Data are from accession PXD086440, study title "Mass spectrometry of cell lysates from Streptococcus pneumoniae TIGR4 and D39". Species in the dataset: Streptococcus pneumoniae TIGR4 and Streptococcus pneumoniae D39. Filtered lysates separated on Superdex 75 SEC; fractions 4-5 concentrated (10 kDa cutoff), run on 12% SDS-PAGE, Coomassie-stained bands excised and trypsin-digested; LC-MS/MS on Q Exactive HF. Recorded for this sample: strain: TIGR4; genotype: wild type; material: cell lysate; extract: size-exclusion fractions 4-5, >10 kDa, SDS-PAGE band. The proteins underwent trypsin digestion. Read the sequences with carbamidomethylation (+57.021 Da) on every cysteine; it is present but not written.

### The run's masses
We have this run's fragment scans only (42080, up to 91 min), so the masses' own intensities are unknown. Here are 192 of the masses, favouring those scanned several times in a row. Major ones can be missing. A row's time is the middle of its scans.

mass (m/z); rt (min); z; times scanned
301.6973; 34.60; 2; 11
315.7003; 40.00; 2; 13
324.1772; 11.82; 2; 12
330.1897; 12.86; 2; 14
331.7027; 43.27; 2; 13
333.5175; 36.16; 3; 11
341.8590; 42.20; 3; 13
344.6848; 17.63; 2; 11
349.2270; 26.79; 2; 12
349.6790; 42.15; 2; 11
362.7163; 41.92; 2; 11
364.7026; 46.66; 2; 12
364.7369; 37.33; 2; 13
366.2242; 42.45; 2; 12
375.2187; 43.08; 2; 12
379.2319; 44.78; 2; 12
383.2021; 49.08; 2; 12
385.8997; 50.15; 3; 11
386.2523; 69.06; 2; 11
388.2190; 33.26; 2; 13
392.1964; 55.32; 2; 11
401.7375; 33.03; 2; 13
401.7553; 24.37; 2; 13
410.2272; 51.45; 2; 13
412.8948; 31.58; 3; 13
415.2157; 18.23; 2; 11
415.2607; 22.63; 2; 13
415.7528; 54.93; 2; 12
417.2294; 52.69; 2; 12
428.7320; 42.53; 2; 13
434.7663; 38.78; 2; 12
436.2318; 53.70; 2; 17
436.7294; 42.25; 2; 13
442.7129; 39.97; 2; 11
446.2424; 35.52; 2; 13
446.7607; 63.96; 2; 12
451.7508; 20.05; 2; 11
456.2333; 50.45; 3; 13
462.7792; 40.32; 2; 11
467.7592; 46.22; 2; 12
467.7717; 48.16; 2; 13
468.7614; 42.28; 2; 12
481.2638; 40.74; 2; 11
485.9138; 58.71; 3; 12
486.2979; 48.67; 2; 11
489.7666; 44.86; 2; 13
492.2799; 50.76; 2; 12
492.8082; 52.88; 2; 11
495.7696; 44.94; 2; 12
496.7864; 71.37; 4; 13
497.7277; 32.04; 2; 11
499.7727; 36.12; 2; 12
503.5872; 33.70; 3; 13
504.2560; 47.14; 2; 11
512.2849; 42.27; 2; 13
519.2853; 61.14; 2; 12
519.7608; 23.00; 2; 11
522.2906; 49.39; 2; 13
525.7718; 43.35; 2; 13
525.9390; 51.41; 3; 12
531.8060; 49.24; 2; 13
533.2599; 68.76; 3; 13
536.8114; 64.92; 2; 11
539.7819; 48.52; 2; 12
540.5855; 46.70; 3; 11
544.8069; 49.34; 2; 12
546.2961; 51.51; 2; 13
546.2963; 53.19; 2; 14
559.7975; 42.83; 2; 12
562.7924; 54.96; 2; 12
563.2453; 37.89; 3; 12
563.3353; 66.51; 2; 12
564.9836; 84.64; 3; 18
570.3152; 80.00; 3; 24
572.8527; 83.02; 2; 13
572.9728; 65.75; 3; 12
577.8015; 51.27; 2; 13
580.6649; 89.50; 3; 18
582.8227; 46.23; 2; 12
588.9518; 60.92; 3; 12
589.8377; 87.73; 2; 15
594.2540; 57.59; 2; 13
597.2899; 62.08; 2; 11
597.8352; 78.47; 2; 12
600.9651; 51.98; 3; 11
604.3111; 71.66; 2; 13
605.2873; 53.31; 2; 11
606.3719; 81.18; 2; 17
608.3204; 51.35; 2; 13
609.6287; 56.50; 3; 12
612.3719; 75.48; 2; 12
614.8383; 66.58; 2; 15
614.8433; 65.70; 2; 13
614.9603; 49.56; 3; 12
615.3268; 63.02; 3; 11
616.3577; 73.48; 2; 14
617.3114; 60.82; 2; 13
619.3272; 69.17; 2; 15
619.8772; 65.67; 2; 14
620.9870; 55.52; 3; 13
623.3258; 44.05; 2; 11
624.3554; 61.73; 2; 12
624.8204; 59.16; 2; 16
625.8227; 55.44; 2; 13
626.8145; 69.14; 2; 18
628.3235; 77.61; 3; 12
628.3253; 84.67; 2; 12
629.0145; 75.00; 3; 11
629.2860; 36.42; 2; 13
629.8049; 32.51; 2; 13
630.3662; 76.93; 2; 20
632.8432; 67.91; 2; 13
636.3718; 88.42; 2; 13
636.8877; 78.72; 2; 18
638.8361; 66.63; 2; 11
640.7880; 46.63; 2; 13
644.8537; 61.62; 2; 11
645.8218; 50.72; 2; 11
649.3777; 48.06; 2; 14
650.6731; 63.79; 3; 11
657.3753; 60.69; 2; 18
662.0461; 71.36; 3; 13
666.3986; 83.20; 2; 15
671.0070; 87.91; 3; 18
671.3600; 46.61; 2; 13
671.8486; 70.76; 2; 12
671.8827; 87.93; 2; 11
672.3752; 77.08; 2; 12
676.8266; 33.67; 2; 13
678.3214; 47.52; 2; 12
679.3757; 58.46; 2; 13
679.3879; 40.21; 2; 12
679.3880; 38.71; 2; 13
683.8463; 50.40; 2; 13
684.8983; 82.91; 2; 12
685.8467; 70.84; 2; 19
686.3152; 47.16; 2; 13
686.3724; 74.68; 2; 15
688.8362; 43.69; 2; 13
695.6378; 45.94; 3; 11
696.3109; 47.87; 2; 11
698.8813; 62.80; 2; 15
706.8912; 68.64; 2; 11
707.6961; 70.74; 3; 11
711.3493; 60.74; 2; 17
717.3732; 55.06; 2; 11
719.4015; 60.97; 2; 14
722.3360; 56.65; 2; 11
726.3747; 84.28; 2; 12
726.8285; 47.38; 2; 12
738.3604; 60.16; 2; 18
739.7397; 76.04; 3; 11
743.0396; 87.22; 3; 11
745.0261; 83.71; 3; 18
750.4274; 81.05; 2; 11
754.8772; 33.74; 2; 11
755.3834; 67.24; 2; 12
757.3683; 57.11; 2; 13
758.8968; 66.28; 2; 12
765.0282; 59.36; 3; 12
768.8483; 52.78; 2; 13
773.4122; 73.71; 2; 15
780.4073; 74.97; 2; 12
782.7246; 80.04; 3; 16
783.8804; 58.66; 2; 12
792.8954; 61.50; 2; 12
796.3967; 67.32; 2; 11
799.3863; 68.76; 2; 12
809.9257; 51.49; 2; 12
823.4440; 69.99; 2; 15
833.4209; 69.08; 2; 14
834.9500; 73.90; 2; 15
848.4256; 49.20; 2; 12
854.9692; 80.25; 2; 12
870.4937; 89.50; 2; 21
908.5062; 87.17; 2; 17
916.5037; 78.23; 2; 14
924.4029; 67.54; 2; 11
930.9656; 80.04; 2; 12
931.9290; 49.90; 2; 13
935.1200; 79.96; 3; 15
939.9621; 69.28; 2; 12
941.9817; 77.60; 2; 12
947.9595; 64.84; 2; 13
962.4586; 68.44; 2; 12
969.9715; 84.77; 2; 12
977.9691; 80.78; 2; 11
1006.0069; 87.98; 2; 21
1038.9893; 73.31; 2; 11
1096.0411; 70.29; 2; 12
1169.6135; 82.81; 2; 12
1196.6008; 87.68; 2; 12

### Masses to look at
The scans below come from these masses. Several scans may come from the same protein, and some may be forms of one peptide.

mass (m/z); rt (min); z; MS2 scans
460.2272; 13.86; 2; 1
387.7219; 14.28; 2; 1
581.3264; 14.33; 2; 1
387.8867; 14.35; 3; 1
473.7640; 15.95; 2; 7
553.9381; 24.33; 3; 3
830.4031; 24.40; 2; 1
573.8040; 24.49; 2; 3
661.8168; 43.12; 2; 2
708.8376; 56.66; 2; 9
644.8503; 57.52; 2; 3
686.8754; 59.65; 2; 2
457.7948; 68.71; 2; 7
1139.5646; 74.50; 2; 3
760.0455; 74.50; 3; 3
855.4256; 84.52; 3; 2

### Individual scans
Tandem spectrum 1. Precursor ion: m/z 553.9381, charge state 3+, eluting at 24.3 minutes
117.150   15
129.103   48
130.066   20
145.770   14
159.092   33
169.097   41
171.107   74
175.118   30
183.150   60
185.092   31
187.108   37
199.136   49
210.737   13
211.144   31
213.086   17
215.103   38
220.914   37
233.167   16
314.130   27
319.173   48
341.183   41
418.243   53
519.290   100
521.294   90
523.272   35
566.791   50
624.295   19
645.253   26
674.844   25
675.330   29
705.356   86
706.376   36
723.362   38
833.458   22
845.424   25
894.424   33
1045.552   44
Leading candidate: VDPTDSPDKWTVSGR (confidence 99%)
From: Large ribosomal subunit assembly factor BipA (bipA, A0A0H2ZQ39)
Peak labels: 159.09: Imm-W; 175.12: y1; 185.09: int. SP; 187.11: a2; 213.09: int. DP; 215.10: b2; 319.17: y3; 341.18: int. PDK; 418.24: y4; 519.29: y5; 523.27: y9++; 566.79: y10++; 624.30: y11++; 705.36: y6; 723.36: y13++; 833.46: y7; 1045.55: y9

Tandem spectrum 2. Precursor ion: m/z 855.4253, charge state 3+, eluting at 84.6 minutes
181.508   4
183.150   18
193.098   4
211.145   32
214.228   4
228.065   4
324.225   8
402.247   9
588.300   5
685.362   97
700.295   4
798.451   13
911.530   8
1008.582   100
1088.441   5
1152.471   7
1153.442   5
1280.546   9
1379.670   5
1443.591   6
Leading candidate: GYGIM[+15.9949]NHTFDQYLPLIPGEIGGR (confidence 90%)
From: Large ribosomal subunit assembly factor BipA (bipA, A0A0H2ZQ39)
Peak labels: 183.15: int. LP-CO; 193.10: a2; 211.15: int. LP; 324.23: int. LPL; 402.25: y4; 588.30: y6; 685.36: y7; 798.45: y8; 911.53: y9; 1008.58: y10; 1152.47: b10; 1280.55: b11; 1443.59: b12

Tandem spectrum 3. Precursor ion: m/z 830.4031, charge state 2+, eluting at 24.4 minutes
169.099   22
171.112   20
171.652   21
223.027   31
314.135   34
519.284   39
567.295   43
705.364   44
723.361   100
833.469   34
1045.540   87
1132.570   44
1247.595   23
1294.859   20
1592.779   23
The same neutral mass as scan 1, in a different charge state and at about the same time. Shared peaks include scan 1's y5, y6, y7, y9 and y13++.
Leading candidate: VDPTDSPDKWTVSGR (confidence 99%)
From: Large ribosomal subunit assembly factor BipA (bipA, A0A0H2ZQ39)
Peak labels: 314.14: int. DPT; 519.28: y5; 705.36: y6; 723.36: y13++; 833.47: y7; 1045.54: y9; 1132.57: y10; 1247.60: y11

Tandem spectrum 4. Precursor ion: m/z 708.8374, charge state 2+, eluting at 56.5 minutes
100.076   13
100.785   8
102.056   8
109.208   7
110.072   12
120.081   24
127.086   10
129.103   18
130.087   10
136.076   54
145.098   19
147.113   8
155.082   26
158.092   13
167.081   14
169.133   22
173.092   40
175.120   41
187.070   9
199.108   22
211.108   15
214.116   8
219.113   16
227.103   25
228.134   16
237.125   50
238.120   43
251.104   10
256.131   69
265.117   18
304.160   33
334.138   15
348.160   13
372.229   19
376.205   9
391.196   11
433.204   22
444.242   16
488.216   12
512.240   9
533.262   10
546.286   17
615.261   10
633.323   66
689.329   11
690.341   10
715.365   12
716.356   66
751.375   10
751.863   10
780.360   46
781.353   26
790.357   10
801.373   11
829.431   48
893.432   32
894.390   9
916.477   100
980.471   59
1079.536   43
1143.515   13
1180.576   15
Leading candidate: ATTYSIM[+15.9949]SIEER (confidence 99%)
From: Large ribosomal subunit assembly factor BipA (bipA, A0A0H2ZQ39)
Peak labels: 102.06: Imm-E; 136.08: Imm-Y; 145.10: a2; 155.08: b2-H2O; 158.09: y1-NH3; 173.09: b2; 175.12: y1; 256.13: b3-H2O; 304.16: y2; 348.16: int. SIM[+15.9949]; 433.20: y3; 546.29: y4; 633.32: y5; 716.36: y6-CH4SO; 780.36: y6; 893.43: y7; 916.48: y8-CH4SO; 980.47: y8; 1079.54: y9-CH4SO; 1143.52: y9; 1180.58: y10-CH4SO

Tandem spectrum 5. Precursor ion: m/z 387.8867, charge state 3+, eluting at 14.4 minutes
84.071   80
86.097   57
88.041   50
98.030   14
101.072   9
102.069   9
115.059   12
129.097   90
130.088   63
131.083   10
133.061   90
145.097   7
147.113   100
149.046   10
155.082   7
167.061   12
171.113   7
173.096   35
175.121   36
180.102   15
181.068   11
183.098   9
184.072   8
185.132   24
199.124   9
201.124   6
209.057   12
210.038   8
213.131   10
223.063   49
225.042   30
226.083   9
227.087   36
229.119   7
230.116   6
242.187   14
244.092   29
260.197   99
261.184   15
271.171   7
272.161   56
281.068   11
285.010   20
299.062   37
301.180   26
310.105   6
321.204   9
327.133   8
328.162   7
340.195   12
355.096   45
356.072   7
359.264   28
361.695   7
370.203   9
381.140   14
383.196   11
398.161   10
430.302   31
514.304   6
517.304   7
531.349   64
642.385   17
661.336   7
Leading candidate: SATKDQTAVIK (confidence 99%)
From: Large ribosomal subunit assembly factor BipA (bipA, A0A0H2ZQ39)
Peak labels: 86.10: Imm-L/I; 88.04: Imm-D; 101.07: Imm-Q; 130.09: y1-NH3; 131.08: a2; 147.11: y1; 242.19: y2-H2O; 260.20: y2; 272.16: int. TAV; 321.20: y6-H2O++; 359.26: y3; 430.30: y4; 531.35: y5; 642.39: y6-NH3

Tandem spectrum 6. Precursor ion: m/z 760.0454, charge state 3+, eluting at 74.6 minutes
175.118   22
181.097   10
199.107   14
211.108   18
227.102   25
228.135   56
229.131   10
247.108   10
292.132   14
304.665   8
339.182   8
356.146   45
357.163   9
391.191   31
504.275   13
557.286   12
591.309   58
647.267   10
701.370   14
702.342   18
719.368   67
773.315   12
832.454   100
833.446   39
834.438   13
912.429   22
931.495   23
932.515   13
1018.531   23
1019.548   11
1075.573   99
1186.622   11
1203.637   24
Leading candidate: VQIDTPEEYQGSVIQSLSER (confidence 99%)
From: Large ribosomal subunit assembly factor BipA (bipA, A0A0H2ZQ39)
Peak labels: 175.12: y1; 181.10: int. TP-H2O; 199.11: int. TP; 211.11: b2-NH3; 227.10: int. PE; 228.14: b2; 356.15: int. PEE; 391.19: y3; 504.28: y4; 557.29: b5; 591.31: y5; 647.27: int. PEEYQ; 701.37: y6-H2O; 702.34: y6-NH3; 719.37: y6; 832.45: y7; 912.43: b8; 1075.57: y10; 1186.62: y11-NH3; 1203.64: y11

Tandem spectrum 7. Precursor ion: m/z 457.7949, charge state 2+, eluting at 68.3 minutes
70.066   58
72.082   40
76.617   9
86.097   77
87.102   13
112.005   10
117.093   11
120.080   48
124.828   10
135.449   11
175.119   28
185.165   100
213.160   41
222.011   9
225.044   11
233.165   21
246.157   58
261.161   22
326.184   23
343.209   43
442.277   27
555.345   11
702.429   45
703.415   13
Leading candidate: LVFLVPAR (confidence 99%)
From: Large ribosomal subunit assembly factor BipA (bipA, A0A0H2ZQ39)
Peak labels: 70.07: Imm-P; 72.08: Imm-V; 86.10: Imm-L/I; 87.10: Imm-L/I 13C; 120.08: Imm-F; 175.12: y1; 185.17: a2; 213.16: b2; 233.17: int. FL-CO; 246.16: y2; 261.16: int. FL; 326.18: y3-NH3; 343.21: y3; 442.28: y4; 702.43: y6

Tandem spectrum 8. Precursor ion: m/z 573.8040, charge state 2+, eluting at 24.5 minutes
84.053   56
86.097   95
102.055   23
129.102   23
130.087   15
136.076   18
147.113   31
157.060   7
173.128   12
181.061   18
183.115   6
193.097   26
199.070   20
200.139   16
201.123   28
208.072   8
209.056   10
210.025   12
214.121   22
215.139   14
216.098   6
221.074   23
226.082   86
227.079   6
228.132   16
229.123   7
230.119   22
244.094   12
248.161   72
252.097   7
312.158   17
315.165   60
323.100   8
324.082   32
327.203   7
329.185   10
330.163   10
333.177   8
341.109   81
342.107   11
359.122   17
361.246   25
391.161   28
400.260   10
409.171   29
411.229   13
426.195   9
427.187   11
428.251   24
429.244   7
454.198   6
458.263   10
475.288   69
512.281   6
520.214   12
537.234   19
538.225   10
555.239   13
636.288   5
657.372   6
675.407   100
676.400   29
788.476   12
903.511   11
Leading candidate: ENDLTVNITK (confidence 99%)
From: Large ribosomal subunit assembly factor BipA (bipA, A0A0H2ZQ39)
Peak labels: 86.10: Imm-L/I; 102.06: a1; 129.10: y1-H2O; 130.09: y1-NH3; 147.11: y1; 173.13: int. TV-CO; 183.12: int. TV-H2O; 201.12: int. TV; 214.12: int. VN; 215.14: int. LT; 216.10: a2; 226.08: b2-H2O; 244.09: b2; 248.16: y2; 315.17: int. TVN; 327.20: int. VNI; 329.19: int. NIT; 341.11: b3-H2O; 359.12: b3; 361.25: y3; 428.25: int. LTVN; 454.20: b4-H2O; 458.26: y4-NH3; 475.29: y4; 555.24: b5-H2O; 675.41: y6; 903.51: y8

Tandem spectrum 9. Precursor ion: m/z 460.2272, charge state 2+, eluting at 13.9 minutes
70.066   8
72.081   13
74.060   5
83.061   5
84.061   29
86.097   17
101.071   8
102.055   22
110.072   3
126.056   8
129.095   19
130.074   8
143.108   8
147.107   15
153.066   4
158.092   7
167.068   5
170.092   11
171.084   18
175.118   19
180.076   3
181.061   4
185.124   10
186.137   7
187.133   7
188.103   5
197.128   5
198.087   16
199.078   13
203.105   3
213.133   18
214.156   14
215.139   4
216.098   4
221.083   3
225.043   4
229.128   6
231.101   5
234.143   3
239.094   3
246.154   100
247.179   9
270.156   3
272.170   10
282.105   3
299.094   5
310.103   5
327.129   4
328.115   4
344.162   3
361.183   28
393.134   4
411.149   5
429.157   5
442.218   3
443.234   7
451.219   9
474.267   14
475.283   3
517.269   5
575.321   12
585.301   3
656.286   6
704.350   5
Leading candidate: QSETLDAR (confidence 99%)
From: Large ribosomal subunit assembly factor BipA (bipA, A0A0H2ZQ39)
Peak labels: 74.06: Imm-T; 86.10: Imm-L/I; 101.07: a1; 102.06: Imm-E; 158.09: y1-NH3; 175.12: y1; 188.10: a2; 197.13: int. TL-H2O; 198.09: b2-H2O; 215.14: int. TL; 216.10: b2; 229.13: y2-NH3; 246.15: y2; 327.13: b3-H2O; 328.12: b3-NH3; 344.16: y3-NH3; 361.18: y3; 429.16: b4-NH3; 451.22: p-H2O++; 474.27: y4; 575.32: y5; 656.29: b6-H2O; 704.35: y6

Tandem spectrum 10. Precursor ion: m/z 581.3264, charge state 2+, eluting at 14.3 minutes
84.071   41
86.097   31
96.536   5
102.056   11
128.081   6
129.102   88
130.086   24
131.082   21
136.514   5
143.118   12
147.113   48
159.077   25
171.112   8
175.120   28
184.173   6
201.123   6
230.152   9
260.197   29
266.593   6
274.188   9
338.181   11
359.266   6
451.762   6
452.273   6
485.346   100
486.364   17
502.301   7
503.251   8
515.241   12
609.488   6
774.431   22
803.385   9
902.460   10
Same neutral mass as scan 5, at another charge and at about the same time. Shared peaks include that scan's y1, y2 and y3.
Leading candidate: SATKDQTAVIK (confidence 99%)
From: Large ribosomal subunit assembly factor BipA (bipA, A0A0H2ZQ39)
Peak labels: 86.10: Imm-L/I; 129.10: y1-H2O; 130.09: y1-NH3; 131.08: a2; 147.11: y1; 159.08: b2; 260.20: y2; 359.27: y3; 451.76: y8++; 502.30: y9++; 503.25: b5; 774.43: y7; 803.39: b8; 902.46: b9

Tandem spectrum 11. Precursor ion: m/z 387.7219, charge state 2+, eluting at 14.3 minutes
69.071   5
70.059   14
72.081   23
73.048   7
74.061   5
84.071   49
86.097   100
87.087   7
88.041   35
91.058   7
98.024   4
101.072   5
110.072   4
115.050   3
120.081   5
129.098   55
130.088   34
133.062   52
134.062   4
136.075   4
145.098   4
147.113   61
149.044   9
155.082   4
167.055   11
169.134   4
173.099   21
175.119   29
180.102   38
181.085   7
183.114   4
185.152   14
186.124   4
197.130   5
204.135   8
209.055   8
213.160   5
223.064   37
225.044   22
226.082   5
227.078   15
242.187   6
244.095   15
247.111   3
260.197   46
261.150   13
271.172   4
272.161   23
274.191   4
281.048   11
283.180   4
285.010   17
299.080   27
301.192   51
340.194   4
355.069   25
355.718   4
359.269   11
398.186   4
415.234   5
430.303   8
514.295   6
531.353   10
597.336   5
Compared with scan 10, the neutral mass is about 387.21 Da lighter. The peaks in common include that scan's y1, y2 and y3.
Leading candidate: DQTAVIK (confidence 95%)
From: Large ribosomal subunit assembly factor BipA (bipA, A0A0H2ZQ39)
Peak labels: 72.08: Imm-V; 74.06: Imm-T; 86.10: Imm-L/I; 88.04: a1; 101.07: Imm-Q; 130.09: y1-NH3; 147.11: y1; 226.08: b2-H2O; 242.19: y2-H2O; 244.10: b2; 260.20: y2; 272.16: int. TAV; 359.27: y3; 430.30: y4; 531.35: y5

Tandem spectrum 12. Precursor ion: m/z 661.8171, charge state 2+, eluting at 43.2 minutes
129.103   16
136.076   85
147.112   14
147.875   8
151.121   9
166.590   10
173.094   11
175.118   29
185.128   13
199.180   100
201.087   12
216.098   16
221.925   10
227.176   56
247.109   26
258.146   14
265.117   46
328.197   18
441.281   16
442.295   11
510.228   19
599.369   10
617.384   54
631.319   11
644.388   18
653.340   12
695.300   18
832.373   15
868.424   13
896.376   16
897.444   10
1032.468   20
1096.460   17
Leading candidate: ILAENSGQSM[+15.9949]EK (confidence 90%)
From: ATP-dependent Clp protease proteolytic subunit (clpP, Q04LF4)
Peak labels: 129.10: y1-H2O; 147.11: y1; 199.18: a2; 227.18: b2; 258.15: y2-H2O; 510.23: y4; 695.30: y6; 896.38: y8; 1096.46: y10

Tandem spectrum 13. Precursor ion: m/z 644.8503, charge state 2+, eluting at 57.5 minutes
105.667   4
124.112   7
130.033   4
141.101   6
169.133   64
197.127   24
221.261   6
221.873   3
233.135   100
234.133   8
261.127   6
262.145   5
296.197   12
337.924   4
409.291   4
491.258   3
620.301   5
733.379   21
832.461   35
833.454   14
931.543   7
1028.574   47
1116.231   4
Leading candidate: M[+15.9949]IPVVIEQTSR (confidence 99%)
From: ATP-dependent Clp protease proteolytic subunit (clpP, Q04LF4)
Peak labels: 197.13: b2-CH4SO; 233.14: a2; 261.13: b2; 296.20: int. PVV; 491.26: y4; 620.30: y5; 733.38: y6; 1028.57: y9

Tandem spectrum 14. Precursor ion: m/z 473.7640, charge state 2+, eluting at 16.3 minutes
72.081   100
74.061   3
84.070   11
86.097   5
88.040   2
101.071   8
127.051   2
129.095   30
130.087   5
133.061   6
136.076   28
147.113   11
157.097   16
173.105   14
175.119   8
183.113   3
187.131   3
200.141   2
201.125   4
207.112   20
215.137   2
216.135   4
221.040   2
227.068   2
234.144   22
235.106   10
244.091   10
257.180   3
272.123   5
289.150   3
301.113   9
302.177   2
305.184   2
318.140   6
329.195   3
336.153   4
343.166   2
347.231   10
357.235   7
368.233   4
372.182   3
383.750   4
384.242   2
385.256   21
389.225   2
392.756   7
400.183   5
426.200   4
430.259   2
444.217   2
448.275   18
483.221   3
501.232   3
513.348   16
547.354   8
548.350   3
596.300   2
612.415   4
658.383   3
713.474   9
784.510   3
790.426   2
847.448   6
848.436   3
Leading candidate: VGDQVTLSK (confidence 99%)
From: Large ribosomal subunit assembly factor BipA (bipA, A0A0H2ZQ39)
Peak labels: 72.08: Imm-V; 74.06: Imm-T; 86.10: Imm-L/I; 88.04: Imm-D; 101.07: Imm-Q; 130.09: y1-NH3; 147.11: y1; 157.10: b2; 183.11: int. VT-H2O; 201.13: int. VT; 215.14: int. TL; 216.14: y2-H2O; 234.14: y2; 244.09: int. DQ; 272.12: b3; 301.11: int. GDQ; 329.20: y6-H2O++; 347.23: y3; 400.18: b4; 448.28: y4; 658.38: y6-NH3; 790.43: y7; 847.45: y8
Probable second peptide in the scan: YATVKPIR, charge 2, m/z 474.29; its peaks: 175.12: y1; 235.11: b2; 336.15: b3; 385.26: y3; 513.35: y4; 612.42: y5

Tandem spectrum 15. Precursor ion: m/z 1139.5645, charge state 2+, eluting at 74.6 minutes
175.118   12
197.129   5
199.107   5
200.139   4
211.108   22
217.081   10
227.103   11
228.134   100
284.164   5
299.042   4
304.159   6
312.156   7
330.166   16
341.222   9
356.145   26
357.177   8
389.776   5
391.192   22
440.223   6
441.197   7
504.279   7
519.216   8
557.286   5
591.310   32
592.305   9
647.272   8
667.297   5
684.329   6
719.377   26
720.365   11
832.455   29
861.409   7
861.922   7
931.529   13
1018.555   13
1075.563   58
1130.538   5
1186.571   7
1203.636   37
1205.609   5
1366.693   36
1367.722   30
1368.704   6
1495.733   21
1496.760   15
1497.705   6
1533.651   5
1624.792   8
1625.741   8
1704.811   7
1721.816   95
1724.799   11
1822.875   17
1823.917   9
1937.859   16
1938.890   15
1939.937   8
The same neutral mass as scan 6, in a different charge state and at about the same time. The peaks in common include that scan's y1, y3, y4, y5, y6, y7, y10 and y11.
Leading candidate: VQIDTPEEYQGSVIQSLSER (confidence 99%)
From: Large ribosomal subunit assembly factor BipA (bipA, A0A0H2ZQ39)
Peak labels: 175.12: y1; 199.11: int. TP; 200.14: a2; 211.11: b2-NH3; 217.08: int. DT; 227.10: int. PE; 228.13: b2; 304.16: y2; 312.16: int. IDT-H2O; 330.17: int. IDT; 341.22: b3; 356.15: int. PEE; 357.18: int. QID; 391.19: y3; 504.28: y4; 557.29: b5; 591.31: y5; 719.38: y6; 832.46: y7; 861.41: y15++; 931.53: y8; 1018.56: y9; 1075.56: y10; 1130.54: p-H2O++; 1203.64: y11; 1366.69: y12; 1495.73: y13; 1624.79: y14; 1704.81: y15-NH3; 1721.82: y15; 1822.88: y16

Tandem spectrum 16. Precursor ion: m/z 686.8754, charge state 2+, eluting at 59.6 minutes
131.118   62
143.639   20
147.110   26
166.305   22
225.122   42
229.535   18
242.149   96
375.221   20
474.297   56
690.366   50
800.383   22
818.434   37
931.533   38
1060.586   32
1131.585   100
Leading candidate: LQAELQTDVSLR (confidence 90%)
From: Large ribosomal subunit assembly factor BipA (bipA, A0A0H2ZQ39)
Peak labels: 225.12: b2-NH3; 242.15: b2; 474.30: y4; 690.37: y6; 818.43: y7; 931.53: y8; 1131.59: y10

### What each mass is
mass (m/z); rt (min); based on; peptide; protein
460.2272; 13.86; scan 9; QSETLDAR; bipA
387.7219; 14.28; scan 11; DQTAVIK; bipA
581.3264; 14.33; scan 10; SATKDQTAVIK; bipA
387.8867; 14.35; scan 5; SATKDQTAVIK; bipA
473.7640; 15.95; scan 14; VGDQVTLSK; bipA
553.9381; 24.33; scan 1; VDPTDSPDKWTVSGR; bipA
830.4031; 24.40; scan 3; VDPTDSPDKWTVSGR; bipA
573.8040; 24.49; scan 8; ENDLTVNITK; bipA
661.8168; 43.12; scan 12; ILAENSGQSM[+15.9949]EK; clpP
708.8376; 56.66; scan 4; ATTYSIM[+15.9949]SIEER; bipA
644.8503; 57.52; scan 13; M[+15.9949]IPVVIEQTSR; clpP
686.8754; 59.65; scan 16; LQAELQTDVSLR; bipA
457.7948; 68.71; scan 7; LVFLVPAR; bipA
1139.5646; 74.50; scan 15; VQIDTPEEYQGSVIQSLSER; bipA
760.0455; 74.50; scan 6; VQIDTPEEYQGSVIQSLSER; bipA
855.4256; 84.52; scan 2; GYGIM[+15.9949]NHTFDQYLPLIPGEIGGR; bipA

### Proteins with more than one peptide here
- Scans 1, 2, 3, 4, 5, 6, 7, 8, 9, 10, 11, 14, 15 and 16: 11 peptides of Large ribosomal subunit assembly factor BipA (bipA, A0A0H2ZQ39). These scans cover residues 31-38, 238-246, 340-366, 408-427, 444-451, 466-488, 501-512, 535-544 and 553-563 of its 613 residues.
- Scans 12 and 13: 2 peptides of ATP-dependent Clp protease proteolytic subunit (clpP, Q04LF4). These scans cover residues 1-11 and 153-164 of its 196 residues.